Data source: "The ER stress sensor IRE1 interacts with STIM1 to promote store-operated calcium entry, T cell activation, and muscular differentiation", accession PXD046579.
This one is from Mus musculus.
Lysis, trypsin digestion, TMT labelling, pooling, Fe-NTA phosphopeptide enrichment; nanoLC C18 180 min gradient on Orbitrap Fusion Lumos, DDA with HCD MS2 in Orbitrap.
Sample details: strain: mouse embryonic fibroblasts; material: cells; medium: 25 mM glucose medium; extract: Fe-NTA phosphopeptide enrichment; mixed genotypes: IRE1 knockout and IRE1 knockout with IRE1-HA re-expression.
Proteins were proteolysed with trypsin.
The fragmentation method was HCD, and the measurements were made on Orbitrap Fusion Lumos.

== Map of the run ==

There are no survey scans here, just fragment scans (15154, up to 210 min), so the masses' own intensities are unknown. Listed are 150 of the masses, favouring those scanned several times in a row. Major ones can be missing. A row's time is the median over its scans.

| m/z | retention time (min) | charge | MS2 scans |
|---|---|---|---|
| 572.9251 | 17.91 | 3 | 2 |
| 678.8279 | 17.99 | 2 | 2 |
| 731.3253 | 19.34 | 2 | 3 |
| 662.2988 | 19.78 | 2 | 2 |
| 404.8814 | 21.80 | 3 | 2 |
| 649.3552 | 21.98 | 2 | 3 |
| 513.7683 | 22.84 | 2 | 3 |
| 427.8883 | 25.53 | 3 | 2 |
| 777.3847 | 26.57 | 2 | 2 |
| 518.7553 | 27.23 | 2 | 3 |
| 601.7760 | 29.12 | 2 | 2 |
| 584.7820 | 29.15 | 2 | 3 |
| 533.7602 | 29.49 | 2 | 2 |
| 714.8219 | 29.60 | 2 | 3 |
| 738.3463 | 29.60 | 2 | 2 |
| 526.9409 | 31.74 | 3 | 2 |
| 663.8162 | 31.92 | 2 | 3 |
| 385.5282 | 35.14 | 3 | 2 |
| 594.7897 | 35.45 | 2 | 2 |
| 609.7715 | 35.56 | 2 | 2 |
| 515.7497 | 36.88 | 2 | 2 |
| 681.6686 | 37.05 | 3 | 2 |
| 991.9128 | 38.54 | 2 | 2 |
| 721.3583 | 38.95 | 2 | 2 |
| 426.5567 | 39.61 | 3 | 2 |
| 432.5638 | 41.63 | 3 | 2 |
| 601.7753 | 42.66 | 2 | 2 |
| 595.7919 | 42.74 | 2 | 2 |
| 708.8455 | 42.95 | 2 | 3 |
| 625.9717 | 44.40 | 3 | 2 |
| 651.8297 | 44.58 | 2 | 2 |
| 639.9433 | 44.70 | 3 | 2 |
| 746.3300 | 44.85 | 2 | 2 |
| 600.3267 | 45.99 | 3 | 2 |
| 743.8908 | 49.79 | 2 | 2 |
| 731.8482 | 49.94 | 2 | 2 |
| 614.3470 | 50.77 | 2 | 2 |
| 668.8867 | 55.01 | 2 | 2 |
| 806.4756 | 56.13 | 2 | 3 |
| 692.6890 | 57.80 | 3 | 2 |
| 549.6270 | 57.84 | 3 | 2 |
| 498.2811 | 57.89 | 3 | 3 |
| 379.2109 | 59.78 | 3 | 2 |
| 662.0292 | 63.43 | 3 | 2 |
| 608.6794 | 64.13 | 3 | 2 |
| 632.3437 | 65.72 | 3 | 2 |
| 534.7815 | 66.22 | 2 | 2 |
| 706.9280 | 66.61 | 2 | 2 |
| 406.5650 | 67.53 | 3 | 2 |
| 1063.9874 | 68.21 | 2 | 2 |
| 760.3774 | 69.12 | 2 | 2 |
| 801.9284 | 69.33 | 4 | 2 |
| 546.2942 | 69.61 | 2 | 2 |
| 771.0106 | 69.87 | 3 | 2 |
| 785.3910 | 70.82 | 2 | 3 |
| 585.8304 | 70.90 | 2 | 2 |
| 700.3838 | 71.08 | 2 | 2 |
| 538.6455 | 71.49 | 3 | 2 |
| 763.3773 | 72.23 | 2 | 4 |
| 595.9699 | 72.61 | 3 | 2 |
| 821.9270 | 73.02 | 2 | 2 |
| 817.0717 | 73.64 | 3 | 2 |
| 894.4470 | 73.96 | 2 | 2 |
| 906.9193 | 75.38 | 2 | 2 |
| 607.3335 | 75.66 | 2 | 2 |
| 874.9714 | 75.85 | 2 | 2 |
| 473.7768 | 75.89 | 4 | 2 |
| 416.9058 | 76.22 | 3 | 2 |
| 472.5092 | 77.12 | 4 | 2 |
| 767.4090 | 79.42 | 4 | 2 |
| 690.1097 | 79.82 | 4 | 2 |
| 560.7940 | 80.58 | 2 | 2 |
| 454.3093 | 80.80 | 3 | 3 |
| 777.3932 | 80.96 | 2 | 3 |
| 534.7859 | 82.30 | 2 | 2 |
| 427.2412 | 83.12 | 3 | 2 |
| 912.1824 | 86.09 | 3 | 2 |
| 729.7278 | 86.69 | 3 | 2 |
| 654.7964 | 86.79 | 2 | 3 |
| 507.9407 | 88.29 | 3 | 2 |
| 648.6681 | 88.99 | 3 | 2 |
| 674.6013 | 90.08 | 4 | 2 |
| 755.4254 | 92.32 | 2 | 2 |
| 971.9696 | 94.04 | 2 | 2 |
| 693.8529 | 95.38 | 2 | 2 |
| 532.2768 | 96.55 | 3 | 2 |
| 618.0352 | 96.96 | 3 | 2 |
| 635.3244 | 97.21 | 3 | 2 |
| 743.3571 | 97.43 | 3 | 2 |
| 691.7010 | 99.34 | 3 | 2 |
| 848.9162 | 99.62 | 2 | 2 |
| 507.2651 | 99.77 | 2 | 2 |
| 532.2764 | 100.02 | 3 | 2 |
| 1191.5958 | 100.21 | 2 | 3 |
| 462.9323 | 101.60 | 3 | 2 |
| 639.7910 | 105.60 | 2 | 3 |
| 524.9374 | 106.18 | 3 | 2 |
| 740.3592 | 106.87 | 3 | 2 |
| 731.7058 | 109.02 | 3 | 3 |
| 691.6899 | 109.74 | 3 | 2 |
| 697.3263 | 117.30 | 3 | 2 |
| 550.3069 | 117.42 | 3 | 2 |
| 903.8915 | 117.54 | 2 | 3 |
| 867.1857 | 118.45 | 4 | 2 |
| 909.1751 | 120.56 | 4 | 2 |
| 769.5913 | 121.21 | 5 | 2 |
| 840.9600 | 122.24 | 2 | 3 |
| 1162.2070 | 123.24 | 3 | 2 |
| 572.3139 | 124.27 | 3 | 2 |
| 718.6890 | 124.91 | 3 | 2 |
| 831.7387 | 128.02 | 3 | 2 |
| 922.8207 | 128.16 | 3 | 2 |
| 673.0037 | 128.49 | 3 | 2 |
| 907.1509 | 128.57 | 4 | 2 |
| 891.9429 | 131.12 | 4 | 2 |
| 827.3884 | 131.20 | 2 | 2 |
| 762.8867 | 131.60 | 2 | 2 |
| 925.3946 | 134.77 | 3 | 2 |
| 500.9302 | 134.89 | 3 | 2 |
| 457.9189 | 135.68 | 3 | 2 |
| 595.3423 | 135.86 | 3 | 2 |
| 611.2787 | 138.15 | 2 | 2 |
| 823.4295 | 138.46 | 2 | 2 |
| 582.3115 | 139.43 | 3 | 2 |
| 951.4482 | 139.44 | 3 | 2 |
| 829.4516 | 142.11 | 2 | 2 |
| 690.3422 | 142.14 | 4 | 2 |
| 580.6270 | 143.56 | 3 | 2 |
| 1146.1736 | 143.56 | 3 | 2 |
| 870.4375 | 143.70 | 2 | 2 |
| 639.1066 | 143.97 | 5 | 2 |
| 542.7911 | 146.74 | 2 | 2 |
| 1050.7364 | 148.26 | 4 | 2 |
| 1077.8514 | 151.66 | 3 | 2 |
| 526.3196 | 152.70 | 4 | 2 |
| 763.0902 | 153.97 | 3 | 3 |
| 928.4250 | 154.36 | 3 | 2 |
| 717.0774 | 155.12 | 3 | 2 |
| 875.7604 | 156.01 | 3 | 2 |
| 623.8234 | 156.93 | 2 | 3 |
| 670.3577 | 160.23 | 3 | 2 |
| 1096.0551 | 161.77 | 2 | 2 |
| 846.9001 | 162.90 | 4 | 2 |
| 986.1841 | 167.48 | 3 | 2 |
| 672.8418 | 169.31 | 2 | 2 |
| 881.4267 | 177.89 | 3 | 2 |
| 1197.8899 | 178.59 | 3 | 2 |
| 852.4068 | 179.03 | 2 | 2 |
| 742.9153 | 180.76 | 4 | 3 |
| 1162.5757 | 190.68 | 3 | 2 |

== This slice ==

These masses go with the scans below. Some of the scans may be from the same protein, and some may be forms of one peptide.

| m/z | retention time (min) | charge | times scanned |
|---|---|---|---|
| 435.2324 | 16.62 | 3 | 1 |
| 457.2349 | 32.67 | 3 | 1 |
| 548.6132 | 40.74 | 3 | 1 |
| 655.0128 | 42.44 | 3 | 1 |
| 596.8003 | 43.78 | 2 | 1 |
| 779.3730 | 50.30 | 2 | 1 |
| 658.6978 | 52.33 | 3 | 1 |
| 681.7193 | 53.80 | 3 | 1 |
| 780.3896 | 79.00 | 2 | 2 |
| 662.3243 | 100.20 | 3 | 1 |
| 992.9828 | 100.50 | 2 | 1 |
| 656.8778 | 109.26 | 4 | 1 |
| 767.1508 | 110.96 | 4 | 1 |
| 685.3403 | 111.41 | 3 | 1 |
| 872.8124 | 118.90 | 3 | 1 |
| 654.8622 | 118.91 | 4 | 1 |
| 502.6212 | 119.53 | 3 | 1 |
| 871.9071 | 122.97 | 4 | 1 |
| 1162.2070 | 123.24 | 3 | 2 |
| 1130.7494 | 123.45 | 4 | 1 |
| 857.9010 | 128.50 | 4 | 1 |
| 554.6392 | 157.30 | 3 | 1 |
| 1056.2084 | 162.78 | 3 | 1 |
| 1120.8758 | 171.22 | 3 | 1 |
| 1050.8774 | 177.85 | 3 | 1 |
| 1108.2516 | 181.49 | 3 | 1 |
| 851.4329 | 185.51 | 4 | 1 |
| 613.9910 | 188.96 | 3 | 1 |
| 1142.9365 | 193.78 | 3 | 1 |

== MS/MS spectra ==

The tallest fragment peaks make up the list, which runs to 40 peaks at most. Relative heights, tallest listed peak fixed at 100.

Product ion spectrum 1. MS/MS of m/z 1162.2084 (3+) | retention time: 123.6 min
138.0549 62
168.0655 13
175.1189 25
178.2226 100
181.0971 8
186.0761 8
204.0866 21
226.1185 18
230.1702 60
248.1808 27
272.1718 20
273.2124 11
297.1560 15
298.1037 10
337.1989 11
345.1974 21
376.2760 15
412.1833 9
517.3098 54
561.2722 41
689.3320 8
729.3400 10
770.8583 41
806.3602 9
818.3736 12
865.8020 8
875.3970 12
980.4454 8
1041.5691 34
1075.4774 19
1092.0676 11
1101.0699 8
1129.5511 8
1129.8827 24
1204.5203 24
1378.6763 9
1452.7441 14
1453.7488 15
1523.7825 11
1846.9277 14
Candidate: [TMT6plex]-DTDAGEGAEEPRT[Phospho]PPEAPQGEPQALDTLQR, 0.90
Explained peaks: 175.1189 -> y1; 226.1185 -> int. PQ; 230.1702 -> intact tag; 297.1560 -> int. APQ; 345.1974 -> b1; 412.1833 -> int. PQGE; 517.3098 -> y4; 561.2722 -> b3; 689.3320 -> b5; 729.3400 -> b12 2+; 770.8583 -> b13-H3PO4 2+; 818.3736 -> b6; 875.3970 -> b7; 1041.5691 -> y9; 1075.4774 -> b9; 1092.0676 -> y20-H3PO4 2+; 1129.5511 -> parent-H3PO4 3+; 1129.8827 -> parent-H3PO4 3+ isotope; 1204.5203 -> b10; 1452.7441 -> y13; 1453.7488 -> y13 isotope; 1523.7825 -> y14; 1846.9277 -> y17

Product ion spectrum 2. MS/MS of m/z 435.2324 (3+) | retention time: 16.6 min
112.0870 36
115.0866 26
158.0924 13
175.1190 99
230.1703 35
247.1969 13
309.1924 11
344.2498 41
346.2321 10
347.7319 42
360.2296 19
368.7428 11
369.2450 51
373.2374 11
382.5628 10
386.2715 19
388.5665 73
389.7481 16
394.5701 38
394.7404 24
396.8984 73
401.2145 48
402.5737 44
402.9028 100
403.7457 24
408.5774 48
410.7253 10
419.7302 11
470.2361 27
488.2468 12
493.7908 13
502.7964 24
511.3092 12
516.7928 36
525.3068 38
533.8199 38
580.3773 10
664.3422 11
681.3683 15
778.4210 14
Candidate: [TMT6plex]-RPPRS[Phospho]PER, 0.99
Explained peaks: 112.0870 -> imm R-NH3; 158.0924 -> y1-NH3; 175.1190 -> y1; 230.1703 -> intact tag; 360.2296 -> b4-NH3 2+; 368.7428 -> b4 2+; 386.2715 -> b1; 401.2145 -> y3; 402.5737 -> parent-H3PO4 3+; 410.7253 -> y7-H3PO4 2+; 470.2361 -> y4-H3PO4; 580.3773 -> b3

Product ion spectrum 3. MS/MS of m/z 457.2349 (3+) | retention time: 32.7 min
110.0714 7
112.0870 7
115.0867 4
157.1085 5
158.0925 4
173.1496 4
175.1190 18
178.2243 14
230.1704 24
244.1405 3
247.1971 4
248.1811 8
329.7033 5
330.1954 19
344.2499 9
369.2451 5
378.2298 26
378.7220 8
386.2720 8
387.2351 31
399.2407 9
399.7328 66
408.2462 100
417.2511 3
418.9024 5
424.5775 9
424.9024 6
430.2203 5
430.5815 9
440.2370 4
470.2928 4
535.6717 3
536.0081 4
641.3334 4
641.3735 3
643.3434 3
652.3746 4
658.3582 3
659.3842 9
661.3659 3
Candidate: [TMT6plex]-RTY[Phospho]SLHQR, 0.65; or [TMT6plex]-RTYS[Phospho]LHQR, 0.20
Same sequence; the site is what is uncertain.
Explained peaks for the first candidate: 110.0714 -> imm H; 112.0870 -> imm R-NH3; 157.1085 -> y1-H2O; 158.0925 -> y1-NH3; 175.1190 -> y1; 230.1704 -> intact tag; 386.2720 -> b1; 424.5775 -> parent-H3PO4 3+; 440.2370 -> y3; 470.2928 -> b2-NH3

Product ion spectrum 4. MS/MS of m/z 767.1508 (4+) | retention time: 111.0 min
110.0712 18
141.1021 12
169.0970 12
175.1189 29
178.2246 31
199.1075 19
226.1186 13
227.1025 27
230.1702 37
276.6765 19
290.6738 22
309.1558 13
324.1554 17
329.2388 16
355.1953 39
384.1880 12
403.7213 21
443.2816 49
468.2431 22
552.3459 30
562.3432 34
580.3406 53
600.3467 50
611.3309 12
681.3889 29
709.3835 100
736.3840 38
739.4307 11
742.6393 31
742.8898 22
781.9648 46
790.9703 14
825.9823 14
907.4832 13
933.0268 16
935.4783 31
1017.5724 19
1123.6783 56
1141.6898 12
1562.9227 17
Candidate: [TMT6plex]-VNHEPEPASGASPGATIPK[TMT6plex]S[Phospho]PSQLR, 0.90
Explained peaks: 110.0712 -> imm H; 141.1021 -> int. PA-CO; 169.0970 -> int. PA; 175.1189 -> y1; 199.1075 -> int. EP-CO; 226.1186 -> int. PGA; 227.1025 -> int. EP; 230.1702 -> intact tag; 290.6738 -> b3 2+; 324.1554 -> int. PEP; 329.2388 -> b1; 355.1953 -> b4 2+; 384.1880 -> int. PASGA; 403.7213 -> b5 2+; 443.2816 -> b2; 468.2431 -> b6 2+; 552.3459 -> a3; 562.3432 -> y8-H3PO4 2+; 580.3406 -> b3; 600.3467 -> y5; 611.3309 -> y8 2+; 681.3889 -> a4; 709.3835 -> b4; 781.9648 -> y13-H3PO4 2+; 907.4832 -> a6; 933.0268 -> y17-H3PO4 2+; 935.4783 -> b6; 1123.6783 -> y8-H3PO4; 1562.9227 -> y13-H3PO4

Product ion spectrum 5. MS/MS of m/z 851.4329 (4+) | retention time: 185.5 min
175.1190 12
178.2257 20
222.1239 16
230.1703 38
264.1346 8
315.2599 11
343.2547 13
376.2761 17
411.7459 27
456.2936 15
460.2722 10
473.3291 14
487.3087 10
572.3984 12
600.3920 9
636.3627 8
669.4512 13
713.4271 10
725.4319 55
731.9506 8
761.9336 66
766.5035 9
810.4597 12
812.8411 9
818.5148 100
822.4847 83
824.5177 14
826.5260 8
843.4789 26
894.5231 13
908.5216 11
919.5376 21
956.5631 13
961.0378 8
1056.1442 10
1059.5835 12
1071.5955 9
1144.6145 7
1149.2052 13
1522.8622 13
Candidate: [TMT6plex]-LSGINEIPRPFS[Phospho]PPVTSNTS[Phospho]PPPTAPLAR, 0.90; or [TMT6plex]-LSGINEIPRPFS[Phospho]PPVTSNT[Phospho]SPPPTAPLAR, 0.05
Same sequence; the site is what is uncertain.
Explained peaks for the first candidate: 175.1190 -> y1; 230.1703 -> intact tag; 315.2599 -> a1; 343.2547 -> b1; 411.7459 -> y8 2+; 456.2936 -> y4; 460.2722 -> y9 2+; 487.3087 -> b3; 572.3984 -> a4; 600.3920 -> b4; 725.4319 -> y7; 761.9336 -> b12-H3PO4 2+; 810.4597 -> b13-H3PO4 2+; 822.4847 -> y8; 843.4789 -> b6; 908.5216 -> b15-H3PO4 2+; 919.5376 -> y9; 956.5631 -> b7; 1059.5835 -> b18-H3PO4 2+; 1522.8622 -> b12-H3PO4

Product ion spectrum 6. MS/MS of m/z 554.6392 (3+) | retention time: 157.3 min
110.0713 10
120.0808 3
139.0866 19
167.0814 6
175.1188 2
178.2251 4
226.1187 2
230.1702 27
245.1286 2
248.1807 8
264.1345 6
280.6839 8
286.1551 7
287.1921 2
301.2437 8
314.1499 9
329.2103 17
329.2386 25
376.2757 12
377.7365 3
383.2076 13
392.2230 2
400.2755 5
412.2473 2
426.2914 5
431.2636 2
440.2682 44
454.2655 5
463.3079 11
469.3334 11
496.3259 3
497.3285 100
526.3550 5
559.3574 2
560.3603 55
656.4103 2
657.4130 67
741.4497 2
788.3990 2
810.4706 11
Candidate: [TMT6plex]-VPAPFS[Phospho]PPPSK[TMT6plex], 0.99
Explained peaks: 120.0808 -> imm F; 230.1702 -> intact tag; 245.1286 -> int. PF; 280.6839 -> y3 2+; 301.2437 -> a1; 329.2103 -> y4 2+; 329.2386 -> b1; 376.2757 -> y1; 377.7365 -> y5 2+; 412.2473 -> y6-H3PO4 2+; 426.2914 -> b2; 463.3079 -> y2; 469.3334 -> a3; 497.3285 -> b3; 560.3603 -> y3; 657.4130 -> y4; 741.4497 -> b5; 810.4706 -> b6-H3PO4

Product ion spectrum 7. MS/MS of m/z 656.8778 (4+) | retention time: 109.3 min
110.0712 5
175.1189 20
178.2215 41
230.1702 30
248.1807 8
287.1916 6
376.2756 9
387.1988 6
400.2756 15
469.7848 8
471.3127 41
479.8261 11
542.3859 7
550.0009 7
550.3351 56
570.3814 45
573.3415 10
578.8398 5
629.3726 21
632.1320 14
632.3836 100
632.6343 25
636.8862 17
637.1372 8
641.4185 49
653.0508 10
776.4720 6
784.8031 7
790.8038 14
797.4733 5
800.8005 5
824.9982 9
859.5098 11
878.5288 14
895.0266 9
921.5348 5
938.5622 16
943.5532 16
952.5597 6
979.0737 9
Candidate: [TMT6plex]-GLAVAPAS[Phospho]PGK[TMT6plex]AQPPK[TMT6plex]PDR, 0.99
Explained peaks: 175.1189 -> y1; 230.1702 -> intact tag; 287.1916 -> b1; 387.1988 -> y3; 400.2756 -> b2; 469.7848 -> y6 2+; 471.3127 -> b3; 542.3859 -> a4; 550.3351 -> y11 3+; 570.3814 -> b4; 632.3836 -> parent-H3PO4 4+; 632.6343 -> parent-H3PO4 4+ isotope; 641.4185 -> b5; 776.4720 -> y10 2+; 824.9982 -> y11 2+; 859.5098 -> y12-H3PO4 2+; 878.5288 -> b8-H3PO4; 895.0266 -> y13-H3PO4 2+; 921.5348 -> y6-NH3; 938.5622 -> y6; 943.5532 -> y14-H3PO4 2+; 979.0737 -> y15-H3PO4 2+

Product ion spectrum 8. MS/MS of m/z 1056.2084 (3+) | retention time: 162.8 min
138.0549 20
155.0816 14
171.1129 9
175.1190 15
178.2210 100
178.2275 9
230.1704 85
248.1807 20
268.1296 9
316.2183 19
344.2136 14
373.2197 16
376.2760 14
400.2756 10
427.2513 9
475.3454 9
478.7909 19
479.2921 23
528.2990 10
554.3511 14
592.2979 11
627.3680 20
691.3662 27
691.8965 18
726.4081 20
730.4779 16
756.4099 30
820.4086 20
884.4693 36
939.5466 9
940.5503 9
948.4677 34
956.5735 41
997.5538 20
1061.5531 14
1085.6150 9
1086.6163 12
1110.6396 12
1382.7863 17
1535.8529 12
Candidate: [TMT6plex]-NM[Oxidation]TVEQLLTGSPTS[Phospho]PTVEPEK[TMT6plex]PTR, 0.90; or [TMT6plex]-NM[Oxidation]TVEQLLTGS[Phospho]PTSPTVEPEK[TMT6plex]PTR, 0.05
Same sequence; the site is what is uncertain.
Explained peaks for the first candidate: 175.1190 -> y1; 230.1704 -> intact tag; 316.2183 -> a1; 344.2136 -> b1; 373.2197 -> y3; 427.2513 -> b2-CH4SO; 478.7909 -> y6 2+; 479.2921 -> y6 2+ isotope; 528.2990 -> b3-CH4SO; 592.2979 -> b3; 627.3680 -> b4-CH4SO; 691.3662 -> b4; 691.8965 -> y10 2+; 726.4081 -> y11-H3PO4 2+; 730.4779 -> y4; 756.4099 -> b5-CH4SO; 820.4086 -> b5; 884.4693 -> b6-CH4SO; 939.5466 -> y6-NH3; 940.5503 -> y6-NH3 isotope; 948.4677 -> b6; 956.5735 -> y6; 997.5538 -> b7-CH4SO; 1061.5531 -> b7; 1085.6150 -> y7; 1086.6163 -> y7 isotope; 1110.6396 -> b8-CH4SO; 1382.7863 -> y10

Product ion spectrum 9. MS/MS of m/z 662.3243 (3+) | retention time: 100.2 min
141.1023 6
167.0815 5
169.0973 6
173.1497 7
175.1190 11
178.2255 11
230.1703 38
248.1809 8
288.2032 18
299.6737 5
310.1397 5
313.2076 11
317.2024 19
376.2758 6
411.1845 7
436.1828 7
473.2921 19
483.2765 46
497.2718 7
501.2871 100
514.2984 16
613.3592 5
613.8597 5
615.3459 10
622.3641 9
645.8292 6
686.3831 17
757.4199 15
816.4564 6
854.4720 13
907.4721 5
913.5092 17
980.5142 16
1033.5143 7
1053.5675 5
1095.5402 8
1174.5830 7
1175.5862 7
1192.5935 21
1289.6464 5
Candidate: [TMT6plex]-SPSPPPDGS[Phospho]PAATPEIR, 0.99
Explained peaks: 141.1023 -> int. PA-CO; 169.0973 -> int. PA; 175.1190 -> y1; 230.1703 -> intact tag; 288.2032 -> y2; 310.1397 -> int. PPD; 317.2024 -> b1; 473.2921 -> a3; 483.2765 -> b3-H2O; 497.2718 -> y4-NH3; 501.2871 -> b3; 514.2984 -> y4; 615.3459 -> y5; 686.3831 -> y6; 757.4199 -> y7; 854.4720 -> y8; 907.4721 -> b7; 980.5142 -> y10-H3PO4; 1033.5143 -> b9-H3PO4; 1095.5402 -> y11-H3PO4; 1192.5935 -> y12-H3PO4; 1289.6464 -> y13-H3PO4

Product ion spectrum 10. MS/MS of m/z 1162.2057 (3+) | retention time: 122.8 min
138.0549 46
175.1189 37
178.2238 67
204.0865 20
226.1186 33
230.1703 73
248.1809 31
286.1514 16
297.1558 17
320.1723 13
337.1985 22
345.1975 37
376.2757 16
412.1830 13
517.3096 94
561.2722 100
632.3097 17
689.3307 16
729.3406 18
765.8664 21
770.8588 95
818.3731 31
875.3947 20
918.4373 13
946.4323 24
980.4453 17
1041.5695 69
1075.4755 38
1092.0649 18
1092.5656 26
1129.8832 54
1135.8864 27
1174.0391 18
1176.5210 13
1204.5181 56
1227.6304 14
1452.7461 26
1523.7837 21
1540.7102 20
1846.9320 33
The same precursor as scan 1. Shared peaks include that scan's b10, b12 2+, y1, y4, y9, y13, y14 and y17.
Candidate: [TMT6plex]-DTDAGEGAEEPRT[Phospho]PPEAPQGEPQALDTLQR, 0.99
Explained peaks: 175.1189 -> y1; 226.1186 -> int. PQ; 230.1703 -> intact tag; 286.1514 -> y2-NH3; 297.1558 -> int. APQ; 345.1975 -> b1; 412.1830 -> int. PQGE; 517.3096 -> y4; 561.2722 -> b3; 632.3097 -> b4; 689.3307 -> b5; 729.3406 -> b12 2+; 770.8588 -> b13-H3PO4 2+; 818.3731 -> b6; 875.3947 -> b7; 918.4373 -> a8; 946.4323 -> b8; 1041.5695 -> y9; 1075.4755 -> b9; 1092.0649 -> y20-H3PO4 2+; 1092.5656 -> y20-H3PO4 2+ isotope; 1176.5210 -> a10; 1204.5181 -> b10; 1227.6304 -> y11; 1452.7461 -> y13; 1523.7837 -> y14; 1540.7102 -> b13-H3PO4; 1846.9320 -> y17

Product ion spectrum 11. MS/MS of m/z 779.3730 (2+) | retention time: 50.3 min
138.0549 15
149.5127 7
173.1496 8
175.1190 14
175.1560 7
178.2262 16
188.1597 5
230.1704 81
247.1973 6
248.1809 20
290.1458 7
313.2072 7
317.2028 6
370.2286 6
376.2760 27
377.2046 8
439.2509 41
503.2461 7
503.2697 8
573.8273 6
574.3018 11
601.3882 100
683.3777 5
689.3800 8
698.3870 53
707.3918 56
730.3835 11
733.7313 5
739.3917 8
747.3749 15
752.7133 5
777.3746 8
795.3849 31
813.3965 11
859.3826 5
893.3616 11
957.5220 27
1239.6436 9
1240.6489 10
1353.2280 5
Candidate: [TMT6plex]-M[Oxidation]GS[Phospho]PGSDPQK[TMT6plex], 0.90
Explained peaks: 230.1704 -> intact tag; 370.2286 -> b2-CH4SO; 376.2760 -> y1; 377.2046 -> b1; 503.2461 -> b3-H3PO4; 601.3882 -> y3; 730.3835 -> parent-H3PO4 2+; 747.3749 -> parent-CH4SO 2+; 859.3826 -> b7-H3PO4; 893.3616 -> b7-CH4SO; 957.5220 -> y7

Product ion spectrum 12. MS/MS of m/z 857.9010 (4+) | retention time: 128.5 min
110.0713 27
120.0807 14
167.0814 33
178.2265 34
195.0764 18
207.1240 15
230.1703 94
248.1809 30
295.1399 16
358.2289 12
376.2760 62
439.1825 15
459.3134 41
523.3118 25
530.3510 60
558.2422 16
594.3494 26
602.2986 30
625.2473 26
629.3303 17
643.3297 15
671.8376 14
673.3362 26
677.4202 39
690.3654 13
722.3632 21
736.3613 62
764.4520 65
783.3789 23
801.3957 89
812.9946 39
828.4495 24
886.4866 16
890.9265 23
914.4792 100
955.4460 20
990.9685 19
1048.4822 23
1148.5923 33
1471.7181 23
Candidate: [TMT6plex]-ENEAQLPHHGEPPDEADLS[Phospho]PQSFAM[Oxidation]K[TMT6plex], 0.98
Explained peaks: 110.0713 -> imm H; 120.0807 -> imm F; 230.1703 -> intact tag; 376.2760 -> y1; 439.1825 -> int. EPPD; 459.3134 -> y2-CH4SO; 523.3118 -> y2; 530.3510 -> y3-CH4SO; 558.2422 -> int. PHHGE; 594.3494 -> y3; 602.2986 -> b3; 625.2473 -> int. PPDEAD; 643.3297 -> b9 2+; 671.8376 -> b10 2+; 673.3362 -> b4; 677.4202 -> y4-CH4SO; 736.3613 -> b11 2+; 764.4520 -> y5-CH4SO; 783.3789 -> b5-H2O; 801.3957 -> b5; 828.4495 -> y5; 886.4866 -> a6; 890.9265 -> b14 2+; 914.4792 -> b6; 955.4460 -> b15 2+; 990.9685 -> b16 2+; 1048.4822 -> b17 2+; 1148.5923 -> b8; 1471.7181 -> b11

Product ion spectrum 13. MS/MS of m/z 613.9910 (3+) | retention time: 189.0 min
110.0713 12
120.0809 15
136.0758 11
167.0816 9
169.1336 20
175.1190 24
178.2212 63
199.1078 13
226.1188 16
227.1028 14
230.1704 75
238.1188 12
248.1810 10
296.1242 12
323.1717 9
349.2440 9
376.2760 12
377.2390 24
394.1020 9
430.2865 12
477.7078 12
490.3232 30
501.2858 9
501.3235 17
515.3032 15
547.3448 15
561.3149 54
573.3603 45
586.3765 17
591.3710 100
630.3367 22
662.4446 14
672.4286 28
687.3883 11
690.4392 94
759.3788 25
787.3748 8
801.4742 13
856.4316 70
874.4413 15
Candidate: [TMT6plex]-FLTVPVPES[Phospho]PAFAR, 0.99
Explained peaks: 120.0809 -> imm F; 175.1190 -> y1; 199.1078 -> int. PE-CO; 227.1028 -> int. PE; 230.1704 -> intact tag; 349.2440 -> a1; 377.2390 -> b1; 394.1020 -> int. PES[Phospho]; 477.7078 -> y8 2+; 490.3232 -> b2; 561.3149 -> y5; 573.3603 -> b3-H2O; 591.3710 -> b3; 630.3367 -> y6-H3PO4; 662.4446 -> a4; 672.4286 -> b4-H2O; 690.4392 -> b4; 759.3788 -> y7-H3PO4; 856.4316 -> y8-H3PO4

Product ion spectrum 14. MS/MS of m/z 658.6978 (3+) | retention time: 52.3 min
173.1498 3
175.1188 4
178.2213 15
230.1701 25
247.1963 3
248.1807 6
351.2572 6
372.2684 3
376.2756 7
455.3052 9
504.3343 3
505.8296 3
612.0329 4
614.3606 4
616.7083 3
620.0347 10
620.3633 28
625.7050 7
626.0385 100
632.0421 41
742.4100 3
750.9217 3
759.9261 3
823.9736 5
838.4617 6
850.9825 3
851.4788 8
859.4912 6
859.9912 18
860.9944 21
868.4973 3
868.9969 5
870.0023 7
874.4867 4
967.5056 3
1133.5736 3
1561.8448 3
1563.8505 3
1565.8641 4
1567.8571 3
Candidate: [TMT6plex]-K[TMT6plex]RPS[Phospho]EGNYQK[TMT6plex], 0.99
Explained peaks: 230.1701 -> intact tag; 372.2684 -> b2 2+; 376.2756 -> y1; 455.3052 -> b4-H3PO4 2+; 504.3343 -> y2; 626.0385 -> parent-H3PO4 3+; 750.9217 -> b9-H3PO4 2+; 838.4617 -> y5; 967.5056 -> y6; 1133.5736 -> y8-H3PO4

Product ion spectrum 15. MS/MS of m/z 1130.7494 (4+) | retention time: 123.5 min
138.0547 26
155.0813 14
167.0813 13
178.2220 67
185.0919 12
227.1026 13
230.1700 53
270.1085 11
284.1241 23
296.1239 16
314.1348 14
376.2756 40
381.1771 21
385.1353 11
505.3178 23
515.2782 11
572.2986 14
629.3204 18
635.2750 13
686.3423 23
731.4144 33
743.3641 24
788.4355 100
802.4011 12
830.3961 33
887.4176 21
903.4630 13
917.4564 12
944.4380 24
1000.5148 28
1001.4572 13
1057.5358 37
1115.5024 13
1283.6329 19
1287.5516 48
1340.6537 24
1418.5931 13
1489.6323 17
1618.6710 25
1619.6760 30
Candidate: not identified

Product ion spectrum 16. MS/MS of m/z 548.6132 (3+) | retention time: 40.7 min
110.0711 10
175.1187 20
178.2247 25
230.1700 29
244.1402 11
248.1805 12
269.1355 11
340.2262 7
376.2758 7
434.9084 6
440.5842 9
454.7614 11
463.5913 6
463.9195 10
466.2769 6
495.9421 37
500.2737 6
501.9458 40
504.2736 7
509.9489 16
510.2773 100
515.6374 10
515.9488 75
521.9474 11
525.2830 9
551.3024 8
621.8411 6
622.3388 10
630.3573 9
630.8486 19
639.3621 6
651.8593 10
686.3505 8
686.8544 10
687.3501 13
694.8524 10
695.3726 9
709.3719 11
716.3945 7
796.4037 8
Candidate: [TMT6plex]-FSSASSPRPRS[Phospho]R, 0.98
Explained peaks: 175.1187 -> y1; 230.1700 -> intact tag; 244.1402 -> y2-H3PO4; 515.9488 -> parent-H3PO4 3+; 525.2830 -> b8 2+; 551.3024 -> b3; 622.3388 -> b4; 651.8593 -> b10 2+; 709.3719 -> b5; 796.4037 -> b6

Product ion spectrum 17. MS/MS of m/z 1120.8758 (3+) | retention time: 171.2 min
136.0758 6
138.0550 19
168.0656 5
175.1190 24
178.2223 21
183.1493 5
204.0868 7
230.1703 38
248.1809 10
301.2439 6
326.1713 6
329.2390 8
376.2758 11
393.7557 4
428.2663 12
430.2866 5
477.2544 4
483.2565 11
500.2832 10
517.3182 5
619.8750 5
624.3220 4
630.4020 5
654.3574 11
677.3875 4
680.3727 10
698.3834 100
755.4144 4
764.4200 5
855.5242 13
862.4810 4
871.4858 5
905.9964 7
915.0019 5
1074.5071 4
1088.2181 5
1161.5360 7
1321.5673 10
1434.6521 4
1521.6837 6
Candidate: [TMT6plex]-VTSLRS[Phospho]PGASVSSSLTSLC[Carbamidomethyl]SSSSDPTPLDR, 0.95
Explained peaks: 175.1190 -> y1; 230.1703 -> intact tag; 301.2439 -> a1; 326.1713 -> int. PLD; 329.2390 -> b1; 393.7557 -> b5 2+; 428.2663 -> b6-H3PO4 2+; 430.2866 -> b2; 477.2544 -> b6 2+; 483.2565 -> y4-NH3; 500.2832 -> y4; 517.3182 -> b3; 624.3220 -> b10-H2O 2+; 630.4020 -> b4; 677.3875 -> b12-H3PO4 2+; 680.3727 -> y6-H2O; 698.3834 -> y6; 764.4200 -> b14-H3PO4 2+; 855.5242 -> b6-H3PO4; 871.4858 -> b16-H3PO4 2+; 915.0019 -> b17-H3PO4 2+; 1074.5071 -> y10; 1088.2181 -> parent-H3PO4 3+; 1161.5360 -> y11; 1321.5673 -> y12; 1434.6521 -> y13; 1521.6837 -> y14

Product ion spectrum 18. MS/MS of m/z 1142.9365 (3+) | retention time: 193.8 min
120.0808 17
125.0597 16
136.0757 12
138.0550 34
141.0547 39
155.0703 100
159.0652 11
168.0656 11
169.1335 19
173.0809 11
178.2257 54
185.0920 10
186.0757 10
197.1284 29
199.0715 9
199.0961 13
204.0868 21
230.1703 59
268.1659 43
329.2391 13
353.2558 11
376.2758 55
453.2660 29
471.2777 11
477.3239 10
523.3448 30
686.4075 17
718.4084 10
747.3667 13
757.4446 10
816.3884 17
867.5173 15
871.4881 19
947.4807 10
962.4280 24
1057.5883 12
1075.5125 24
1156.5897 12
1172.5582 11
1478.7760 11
Candidate: [TMT6plex]-GPS[Phospho]PVSLGNQDTLPVAIALTESVNAYFK[TMT6plex], 0.90
Explained peaks: 120.0808 -> imm F; 136.0757 -> imm Y; 230.1703 -> intact tag; 268.1659 -> int. PVA; 376.2758 -> y1; 453.2660 -> b3-H3PO4; 523.3448 -> y2; 686.4075 -> y3; 747.3667 -> b5; 757.4446 -> y4; 816.3884 -> b6-H2O; 871.4881 -> y5; 947.4807 -> b7; 1057.5883 -> y7

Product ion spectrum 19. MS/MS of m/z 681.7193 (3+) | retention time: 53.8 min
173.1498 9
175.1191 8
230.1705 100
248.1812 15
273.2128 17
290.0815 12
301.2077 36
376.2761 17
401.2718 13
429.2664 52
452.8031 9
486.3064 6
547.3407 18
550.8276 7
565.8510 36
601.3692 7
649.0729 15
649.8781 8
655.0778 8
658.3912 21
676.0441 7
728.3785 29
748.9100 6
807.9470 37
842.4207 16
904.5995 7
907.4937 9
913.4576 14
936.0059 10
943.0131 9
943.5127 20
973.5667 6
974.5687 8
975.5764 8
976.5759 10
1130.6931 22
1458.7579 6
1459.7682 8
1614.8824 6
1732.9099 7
Candidate: [TMT6plex]-AQPSDNAPEK[TMT6plex]GNK[TMT6plex], 0.99
Explained peaks: 230.1705 -> intact tag; 273.2128 -> a1; 301.2077 -> b1; 376.2761 -> y1; 401.2718 -> a2; 429.2664 -> b2; 452.8031 -> y4 2+; 547.3407 -> y3; 565.8510 -> y6 2+; 601.3692 -> y7 2+; 649.8781 -> y8-NH3 2+; 658.3912 -> y8 2+; 676.0441 -> parent-NH3 3+; 728.3785 -> b5; 748.9100 -> b10 2+; 807.9470 -> y11 2+; 842.4207 -> b6; 904.5995 -> y4; 913.4576 -> b7; 1130.6931 -> y6; 1614.8824 -> y11

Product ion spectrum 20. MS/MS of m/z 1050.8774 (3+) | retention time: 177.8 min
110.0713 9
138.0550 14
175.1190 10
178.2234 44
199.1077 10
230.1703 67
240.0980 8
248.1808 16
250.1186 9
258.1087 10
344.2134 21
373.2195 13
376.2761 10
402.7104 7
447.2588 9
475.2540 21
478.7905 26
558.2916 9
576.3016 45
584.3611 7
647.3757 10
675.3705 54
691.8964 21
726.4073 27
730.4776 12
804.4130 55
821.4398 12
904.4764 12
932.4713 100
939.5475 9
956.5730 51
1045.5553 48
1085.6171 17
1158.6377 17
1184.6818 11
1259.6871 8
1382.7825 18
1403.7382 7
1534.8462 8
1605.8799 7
Relative to scan 8, this peptide measures about 15.99 Da lighter. Shared peaks include scan 8's y1, y3, y4, y6, y6 2+, y7, y10 and y10 2+. Shifted by that mass: that scan's b3 to 576.3016, b4 to 675.3705, b5 to 804.4130, b6 to 932.4713, b7 to 1045.5553.
Candidate: [TMT6plex]-NMTVEQLLTGSPTS[Phospho]PTVEPEK[TMT6plex]PTR, 0.98
Explained peaks: 175.1190 -> y1; 199.1077 -> int. PT; 230.1703 -> intact tag; 240.0980 -> int. EQ-H2O; 258.1087 -> int. EQ; 344.2134 -> b1; 373.2195 -> y3; 447.2588 -> a2; 475.2540 -> b2; 478.7905 -> y6 2+; 558.2916 -> b3-H2O; 576.3016 -> b3; 584.3611 -> int. PEK[TMT6plex]; 647.3757 -> a4; 675.3705 -> b4; 691.8964 -> y10 2+; 726.4073 -> y11-H3PO4 2+; 730.4776 -> y4; 804.4130 -> b5; 904.4764 -> a6; 932.4713 -> b6; 939.5475 -> y6-NH3; 956.5730 -> y6; 1045.5553 -> b7; 1085.6171 -> y7; 1158.6377 -> b8; 1184.6818 -> y8; 1259.6871 -> b9; 1382.7825 -> y10; 1403.7382 -> b11

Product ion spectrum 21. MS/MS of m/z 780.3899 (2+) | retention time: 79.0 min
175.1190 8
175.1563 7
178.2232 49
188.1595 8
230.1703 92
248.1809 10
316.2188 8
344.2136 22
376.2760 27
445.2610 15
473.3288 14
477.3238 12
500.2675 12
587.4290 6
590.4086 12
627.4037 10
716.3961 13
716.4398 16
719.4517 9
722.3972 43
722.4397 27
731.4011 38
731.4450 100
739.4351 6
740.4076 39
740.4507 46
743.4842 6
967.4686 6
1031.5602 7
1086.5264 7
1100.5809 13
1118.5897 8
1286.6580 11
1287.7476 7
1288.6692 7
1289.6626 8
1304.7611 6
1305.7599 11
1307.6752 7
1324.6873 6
Candidate: [TMT6plex]-NSS[Phospho]NEELTK[TMT6plex], 0.70; or [TMT6plex]-NS[Phospho]SNEELTK[TMT6plex], 0.30
Same sequence; the site is what is uncertain.
Explained peaks for the first candidate: 230.1703 -> intact tag; 316.2188 -> a1; 344.2136 -> b1; 376.2760 -> y1; 477.3238 -> y2; 500.2675 -> b3-H3PO4; 590.4086 -> y3; 719.4517 -> y4; 731.4011 -> parent-H3PO4 2+; 1031.5602 -> y7-H3PO4; 1086.5264 -> b8-H3PO4; 1118.5897 -> y8-H3PO4

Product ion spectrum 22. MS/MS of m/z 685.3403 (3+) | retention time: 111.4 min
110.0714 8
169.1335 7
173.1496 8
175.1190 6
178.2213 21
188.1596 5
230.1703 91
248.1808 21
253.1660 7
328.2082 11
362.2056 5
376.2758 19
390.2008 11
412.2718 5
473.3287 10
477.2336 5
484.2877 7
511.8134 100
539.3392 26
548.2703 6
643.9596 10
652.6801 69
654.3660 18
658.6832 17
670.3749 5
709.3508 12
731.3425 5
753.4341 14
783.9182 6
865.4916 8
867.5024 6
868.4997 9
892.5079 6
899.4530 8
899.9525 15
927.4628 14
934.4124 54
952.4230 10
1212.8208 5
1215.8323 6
Candidate: [TMT6plex]-C[Carbamidomethyl]SAS[Phospho]TTDLRVDYK[TMT6plex], 0.90; or [TMT6plex]-C[Carbamidomethyl]SAST[Phospho]TDLRVDYK[TMT6plex], 0.05
Same sequence; the site is what is uncertain.
Explained peaks for the first candidate: 230.1703 -> intact tag; 362.2056 -> a1; 376.2758 -> y1; 390.2008 -> b1; 477.2336 -> b2; 484.2877 -> int. DLRV; 511.8134 -> y6 2+; 539.3392 -> y2; 548.2703 -> b3; 652.6801 -> parent-H3PO4 3+; 654.3660 -> y3; 670.3749 -> y9 2+; 709.3508 -> b11-H3PO4 2+; 753.4341 -> y4; 783.9182 -> y12-H3PO4 2+; 892.5079 -> y5-NH3; 934.4124 -> b7-H3PO4

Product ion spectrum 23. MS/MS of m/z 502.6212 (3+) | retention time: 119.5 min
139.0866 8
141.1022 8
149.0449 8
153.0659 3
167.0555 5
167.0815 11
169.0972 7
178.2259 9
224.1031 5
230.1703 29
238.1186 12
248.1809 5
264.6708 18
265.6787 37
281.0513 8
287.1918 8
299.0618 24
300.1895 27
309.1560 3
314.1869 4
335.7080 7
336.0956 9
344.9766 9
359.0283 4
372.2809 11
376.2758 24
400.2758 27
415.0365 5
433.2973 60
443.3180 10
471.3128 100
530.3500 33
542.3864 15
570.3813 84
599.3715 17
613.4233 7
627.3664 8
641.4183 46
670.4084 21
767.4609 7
Against scan 7, this peptide measures about 1118.64 Da lighter. Recurring here: that scan's b1, b2, b3, b4 and b5. Shifted by that mass, divided by the ion's charge: that scan's y11 2+ to 265.6787 (y3 2+ here).
Candidate: [TMT6plex]-GLAVAPAS[Phospho]PGK[TMT6plex], 0.99
Explained peaks: 141.1022 -> int. AP-CO; 169.0972 -> int. AP; 230.1703 -> intact tag; 265.6787 -> y3 2+; 287.1918 -> b1; 300.1895 -> y4-H3PO4 2+; 335.7080 -> y5-H3PO4 2+; 336.0956 -> int. PAS[Phospho]; 372.2809 -> a2; 376.2758 -> y1; 400.2758 -> b2; 433.2973 -> y2; 443.3180 -> a3; 471.3128 -> b3; 530.3500 -> y3; 542.3864 -> a4; 570.3813 -> b4; 599.3715 -> y4-H3PO4; 613.4233 -> a5; 641.4183 -> b5; 670.4084 -> y5-H3PO4; 767.4609 -> y6-H3PO4

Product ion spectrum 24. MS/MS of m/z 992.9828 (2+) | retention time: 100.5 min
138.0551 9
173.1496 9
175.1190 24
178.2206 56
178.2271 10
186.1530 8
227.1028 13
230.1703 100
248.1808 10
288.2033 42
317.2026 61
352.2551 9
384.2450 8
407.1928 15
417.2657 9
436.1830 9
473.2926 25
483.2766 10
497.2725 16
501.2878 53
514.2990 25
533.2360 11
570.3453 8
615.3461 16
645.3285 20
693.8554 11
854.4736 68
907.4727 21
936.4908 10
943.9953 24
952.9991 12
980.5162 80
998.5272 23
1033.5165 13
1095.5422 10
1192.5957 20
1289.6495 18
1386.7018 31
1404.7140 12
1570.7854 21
The same neutral mass as scan 9, at another charge and at about the same time. The peaks in common include scan 9's b1, b3, b7, y1, y2, y4, y5 and y8.
Candidate: [TMT6plex]-SPSPPPDGS[Phospho]PAATPEIR, 0.99
Explained peaks: 175.1190 -> y1; 227.1028 -> int. PE; 230.1703 -> intact tag; 288.2033 -> y2; 317.2026 -> b1; 407.1928 -> int. PPPD; 473.2926 -> a3; 483.2766 -> b3-H2O; 497.2725 -> y4-NH3; 501.2878 -> b3; 514.2990 -> y4; 615.3461 -> y5; 645.3285 -> y13-H3PO4 2+; 693.8554 -> y14-H3PO4 2+; 854.4736 -> y8; 907.4727 -> b7; 943.9953 -> parent-H3PO4 2+; 980.5162 -> y10-H3PO4; 1033.5165 -> b9-H3PO4; 1095.5422 -> y11-H3PO4; 1192.5957 -> y12-H3PO4; 1289.6495 -> y13-H3PO4; 1386.7018 -> y14-H3PO4; 1570.7854 -> y16-H3PO4

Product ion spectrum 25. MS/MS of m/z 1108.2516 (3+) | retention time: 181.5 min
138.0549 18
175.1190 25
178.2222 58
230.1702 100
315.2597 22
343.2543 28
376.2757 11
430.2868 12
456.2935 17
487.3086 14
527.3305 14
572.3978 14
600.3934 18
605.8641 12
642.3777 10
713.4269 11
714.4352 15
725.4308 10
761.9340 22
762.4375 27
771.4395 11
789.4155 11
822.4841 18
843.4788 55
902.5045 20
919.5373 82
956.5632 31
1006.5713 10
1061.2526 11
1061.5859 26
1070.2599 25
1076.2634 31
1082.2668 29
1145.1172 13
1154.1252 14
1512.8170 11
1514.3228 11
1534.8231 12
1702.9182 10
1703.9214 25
Compared with scan 5, the neutral mass is about 79.97 Da lighter. Shared peaks include that scan's b4, b6, b7, y1, y4, y7, y8 and y9.
Candidate: [TMT6plex]-LSGINEIPRPFS[Phospho]PPVTSNTSPPPTAPLAR, 0.99
Explained peaks: 175.1190 -> y1; 230.1702 -> intact tag; 315.2597 -> a1; 343.2543 -> b1; 430.2868 -> b2; 456.2935 -> y4; 487.3086 -> b3; 527.3305 -> y5; 572.3978 -> a4; 600.3934 -> b4; 714.4352 -> b5; 725.4308 -> y7; 761.9340 -> b12-H3PO4 2+; 762.4375 -> b12-H3PO4 2+ isotope; 822.4841 -> y8; 843.4788 -> b6; 902.5045 -> y9-NH3; 919.5373 -> y9; 956.5632 -> b7; 1006.5713 -> y10; 1702.9182 -> y17

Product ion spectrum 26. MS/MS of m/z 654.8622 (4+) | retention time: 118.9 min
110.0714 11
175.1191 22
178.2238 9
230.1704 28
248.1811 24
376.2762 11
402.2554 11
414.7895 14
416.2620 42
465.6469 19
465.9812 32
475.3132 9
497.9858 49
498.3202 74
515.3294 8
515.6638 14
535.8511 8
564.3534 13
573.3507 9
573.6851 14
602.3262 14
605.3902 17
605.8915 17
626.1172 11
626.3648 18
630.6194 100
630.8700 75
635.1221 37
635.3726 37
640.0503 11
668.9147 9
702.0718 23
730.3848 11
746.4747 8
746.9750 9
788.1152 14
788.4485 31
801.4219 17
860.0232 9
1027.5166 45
Candidate: [TMT6plex]-K[TMT6plex]LQLERPVS[Phospho]PEAQADLQR, 0.90
Explained peaks: 175.1191 -> y1; 230.1704 -> intact tag; 414.7895 -> b3 2+; 416.2620 -> y3; 535.8511 -> b5 2+; 602.3262 -> y5; 605.3902 -> b6-NH3 2+; 605.8915 -> b6-NH3 2+ isotope; 730.3848 -> y6; 746.4747 -> b9-H3PO4 2+; 746.9750 -> b9-H3PO4 2+ isotope; 801.4219 -> y7; 1027.5166 -> y9

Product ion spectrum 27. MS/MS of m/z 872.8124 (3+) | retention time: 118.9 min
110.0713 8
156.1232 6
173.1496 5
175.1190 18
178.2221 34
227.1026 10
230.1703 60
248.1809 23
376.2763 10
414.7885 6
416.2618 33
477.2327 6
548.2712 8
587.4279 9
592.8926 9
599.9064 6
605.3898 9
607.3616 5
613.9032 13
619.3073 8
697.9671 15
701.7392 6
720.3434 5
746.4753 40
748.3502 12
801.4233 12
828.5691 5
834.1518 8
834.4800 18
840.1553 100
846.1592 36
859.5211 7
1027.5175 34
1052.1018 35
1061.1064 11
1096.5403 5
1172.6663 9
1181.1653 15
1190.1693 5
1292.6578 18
The same neutral mass as scan 26, at another charge and at about the same time. Recurring here: that scan's b3 2+, y1, y3, y7 and y9.
Candidate: [TMT6plex]-K[TMT6plex]LQLERPVS[Phospho]PEAQADLQR, 0.90
Explained peaks: 175.1190 -> y1; 227.1026 -> int. PE; 230.1703 -> intact tag; 414.7885 -> b3 2+; 416.2618 -> y3; 587.4279 -> b1; 605.3898 -> b6-NH3 2+; 613.9032 -> b6 2+; 746.4753 -> b9-H3PO4 2+; 801.4233 -> y7; 828.5691 -> b3; 840.1553 -> parent-H3PO4 3+; 859.5211 -> b11-H3PO4 2+; 1027.5175 -> y9; 1052.1018 -> b15-H3PO4 2+; 1096.5403 -> y10-H3PO4; 1172.6663 -> b17-H3PO4 2+; 1292.6578 -> y12-H3PO4

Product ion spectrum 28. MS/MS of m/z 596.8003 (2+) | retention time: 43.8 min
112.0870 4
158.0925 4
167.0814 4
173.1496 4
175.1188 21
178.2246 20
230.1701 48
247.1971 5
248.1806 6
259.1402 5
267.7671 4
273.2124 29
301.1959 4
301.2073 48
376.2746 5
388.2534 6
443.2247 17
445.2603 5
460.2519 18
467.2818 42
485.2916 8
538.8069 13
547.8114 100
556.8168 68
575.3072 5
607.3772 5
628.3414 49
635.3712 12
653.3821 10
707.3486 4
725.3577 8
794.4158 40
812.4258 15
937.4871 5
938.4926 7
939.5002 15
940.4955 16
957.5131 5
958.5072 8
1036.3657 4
Candidate: [TMT6plex]-APS[Phospho]PAPSTR, 0.99
Explained peaks: 112.0870 -> imm R-NH3; 158.0925 -> y1-NH3; 175.1188 -> y1; 230.1701 -> intact tag; 259.1402 -> y2-NH3; 273.2124 -> a1; 301.2073 -> b1; 443.2247 -> y4-NH3; 460.2519 -> y4; 467.2818 -> b3-H3PO4; 547.8114 -> parent-H3PO4 2+; 628.3414 -> y6; 635.3712 -> b5-H3PO4; 794.4158 -> y8-H3PO4

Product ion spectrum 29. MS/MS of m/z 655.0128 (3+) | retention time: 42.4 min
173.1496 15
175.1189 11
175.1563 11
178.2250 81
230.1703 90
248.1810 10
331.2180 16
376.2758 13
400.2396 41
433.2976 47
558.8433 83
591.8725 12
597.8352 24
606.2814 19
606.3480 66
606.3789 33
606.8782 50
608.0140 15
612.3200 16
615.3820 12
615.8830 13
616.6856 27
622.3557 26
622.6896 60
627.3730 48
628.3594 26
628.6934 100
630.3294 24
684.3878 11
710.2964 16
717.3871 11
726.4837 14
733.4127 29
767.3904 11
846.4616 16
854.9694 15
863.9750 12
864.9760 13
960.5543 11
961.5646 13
Candidate: [TMT6plex]-TS[Phospho]PDHPK[TMT6plex]NDGK[TMT6plex], 0.99
Explained peaks: 230.1703 -> intact tag; 331.2180 -> b1; 376.2758 -> y1; 400.2396 -> b2-H3PO4; 433.2976 -> y2; 558.8433 -> y6 2+; 612.3200 -> b4-H3PO4; 622.3557 -> parent-H3PO4 3+; 627.3730 -> y7 2+; 684.3878 -> int. PK[TMT6plex]ND; 710.2964 -> b4; 733.4127 -> y9 2+

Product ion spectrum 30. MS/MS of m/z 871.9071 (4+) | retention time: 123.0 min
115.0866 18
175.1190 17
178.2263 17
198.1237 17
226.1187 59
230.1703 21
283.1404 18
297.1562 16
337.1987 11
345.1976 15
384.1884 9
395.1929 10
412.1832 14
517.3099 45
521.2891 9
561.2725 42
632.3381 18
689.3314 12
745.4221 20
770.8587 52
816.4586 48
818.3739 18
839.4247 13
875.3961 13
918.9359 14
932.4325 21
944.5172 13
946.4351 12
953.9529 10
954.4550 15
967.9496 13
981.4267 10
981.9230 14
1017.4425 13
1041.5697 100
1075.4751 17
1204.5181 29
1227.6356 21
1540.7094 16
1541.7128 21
The same neutral mass as scan 10, in a different charge state and at about the same time. Recurring here: that scan's b7, b8, b9, b10, y1, y4, y9 and y11.
Candidate: [TMT6plex]-DTDAGEGAEEPRT[Phospho]PPEAPQGEPQALDTLQR, 0.99
Explained peaks: 175.1190 -> y1; 198.1237 -> int. PQ-CO; 226.1187 -> int. PQ; 230.1703 -> intact tag; 283.1404 -> int. PQG; 297.1562 -> int. APQ; 345.1976 -> b1; 395.1929 -> int. PPEA; 412.1832 -> int. PQGE; 517.3099 -> y4; 521.2891 -> y9 2+; 561.2725 -> b3; 632.3381 -> y5; 689.3314 -> b5; 745.4221 -> y6; 770.8587 -> b13-H3PO4 2+; 816.4586 -> y7; 818.3739 -> b6; 875.3961 -> b7; 932.4325 -> b16-H3PO4 2+; 944.5172 -> y8; 946.4351 -> b8; 967.9496 -> b17-H3PO4 2+; 981.4267 -> b16 2+; 981.9230 -> b16 2+ isotope; 1041.5697 -> y9; 1075.4751 -> b9; 1204.5181 -> b10; 1227.6356 -> y11; 1540.7094 -> b13-H3PO4; 1541.7128 -> b13-H3PO4 isotope

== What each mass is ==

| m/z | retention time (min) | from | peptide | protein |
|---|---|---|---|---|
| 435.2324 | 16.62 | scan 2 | [TMT6plex]-RPPRS[Phospho]PER | Nhsl3 |
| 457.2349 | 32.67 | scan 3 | [TMT6plex]-RTY[Phospho]SLHQR (site uncertain) | Nhsl3 |
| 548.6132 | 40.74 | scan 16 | [TMT6plex]-FSSASSPRPRS[Phospho]R | Nhsl3 |
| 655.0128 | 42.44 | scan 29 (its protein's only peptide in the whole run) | [TMT6plex]-TS[Phospho]PDHPK[TMT6plex]NDGK[TMT6plex] | Fhip2a (rests on one peptide) |
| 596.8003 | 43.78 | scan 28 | [TMT6plex]-APS[Phospho]PAPSTR | Klrg2 |
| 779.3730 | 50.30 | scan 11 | [TMT6plex]-M[Oxidation]GS[Phospho]PGSDPQK[TMT6plex] | Nhsl3 |
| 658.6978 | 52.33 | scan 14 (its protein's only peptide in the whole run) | [TMT6plex]-K[TMT6plex]RPS[Phospho]EGNYQK[TMT6plex] | Fbxw11 (rests on one peptide) |
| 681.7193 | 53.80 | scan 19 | [TMT6plex]-AQPSDNAPEK[TMT6plex]GNK[TMT6plex] | Bin1 |
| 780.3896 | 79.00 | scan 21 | [TMT6plex]-NSS[Phospho]NEELTK[TMT6plex] (site uncertain) | Fcho2 |
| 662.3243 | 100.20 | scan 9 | [TMT6plex]-SPSPPPDGS[Phospho]PAATPEIR | Bin1 |
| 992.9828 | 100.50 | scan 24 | [TMT6plex]-SPSPPPDGS[Phospho]PAATPEIR | Bin1 |
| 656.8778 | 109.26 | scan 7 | [TMT6plex]-GLAVAPAS[Phospho]PGK[TMT6plex]AQPPK[TMT6plex]PDR | Nhsl3 |
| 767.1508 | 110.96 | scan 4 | [TMT6plex]-VNHEPEPASGASPGATIPK[TMT6plex]S[Phospho]PSQLR | Bin1 |
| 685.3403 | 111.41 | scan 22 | [TMT6plex]-C[Carbamidomethyl]SAS[Phospho]TTDLRVDYK[TMT6plex] (site uncertain) | Fcho2 |
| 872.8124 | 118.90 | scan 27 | [TMT6plex]-K[TMT6plex]LQLERPVS[Phospho]PEAQADLQR | Nhsl3 |
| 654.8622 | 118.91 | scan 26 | [TMT6plex]-K[TMT6plex]LQLERPVS[Phospho]PEAQADLQR | Nhsl3 |
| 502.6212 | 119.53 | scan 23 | [TMT6plex]-GLAVAPAS[Phospho]PGK[TMT6plex] | Nhsl3 |
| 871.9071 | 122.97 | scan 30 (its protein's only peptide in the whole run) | [TMT6plex]-DTDAGEGAEEPRT[Phospho]PPEAPQGEPQALDTLQR | Nfkb2 (rests on one peptide) |
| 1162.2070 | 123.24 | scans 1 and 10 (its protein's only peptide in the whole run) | [TMT6plex]-DTDAGEGAEEPRT[Phospho]PPEAPQGEPQALDTLQR | Nfkb2 (rests on one peptide) |
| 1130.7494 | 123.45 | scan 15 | not assigned | - |
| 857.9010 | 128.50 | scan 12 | [TMT6plex]-ENEAQLPHHGEPPDEADLS[Phospho]PQSFAM[Oxidation]K[TMT6plex] | Xrn1 |
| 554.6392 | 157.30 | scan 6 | [TMT6plex]-VPAPFS[Phospho]PPPSK[TMT6plex] | Nhsl3 |
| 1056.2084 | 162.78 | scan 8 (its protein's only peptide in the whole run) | [TMT6plex]-NM[Oxidation]TVEQLLTGSPTS[Phospho]PTVEPEK[TMT6plex]PTR (site uncertain) | Ube2o (rests on one peptide) |
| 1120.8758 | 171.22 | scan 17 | [TMT6plex]-VTSLRS[Phospho]PGASVSSSLTSLC[Carbamidomethyl]SSSSDPTPLDR | Nhsl3 |
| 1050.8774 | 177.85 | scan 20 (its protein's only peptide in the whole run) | [TMT6plex]-NMTVEQLLTGSPTS[Phospho]PTVEPEK[TMT6plex]PTR | Ube2o (rests on one peptide) |
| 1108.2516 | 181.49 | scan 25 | [TMT6plex]-LSGINEIPRPFS[Phospho]PPVTSNTSPPPTAPLAR | Fcho2 |
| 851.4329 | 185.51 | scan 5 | [TMT6plex]-LSGINEIPRPFS[Phospho]PPVTSNTS[Phospho]PPPTAPLAR (site uncertain) | Fcho2 |
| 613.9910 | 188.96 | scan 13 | [TMT6plex]-FLTVPVPES[Phospho]PAFAR | Klrg2 |
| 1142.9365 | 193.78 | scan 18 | [TMT6plex]-GPS[Phospho]PVSLGNQDTLPVAIALTESVNAYFK[TMT6plex] | Fcho2 |

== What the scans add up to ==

- Scans 2, 3, 6, 7, 11, 16, 17, 23, 26 and 27: 9 peptides of NHS-like protein 3 (Nhsl3, A2A7S8). These scans cover residues 335-346, 442-449, 508-515, 536-584, 605-615, 901-918 and 1001-1010 of its 1013 residues.
- Scans 4, 9, 19 and 24: 3 peptides of Myc box-dependent-interacting protein 1 (Bin1, O08539). These scans cover residues 283-337 of its 588 residues.
- Scans 5, 18, 21, 22 and 25: 4 peptides of F-BAR domain only protein 2 (Fcho2, Q3UQN2). These scans cover residues 401-409, 476-504, 530-557 and 678-690 of its 809 residues.
- Scans 13 and 28: 2 peptides of Killer cell lectin-like receptor subfamily G member 2 (Klrg2, Q3UM83). These scans cover residues 126-148 of its 387 residues.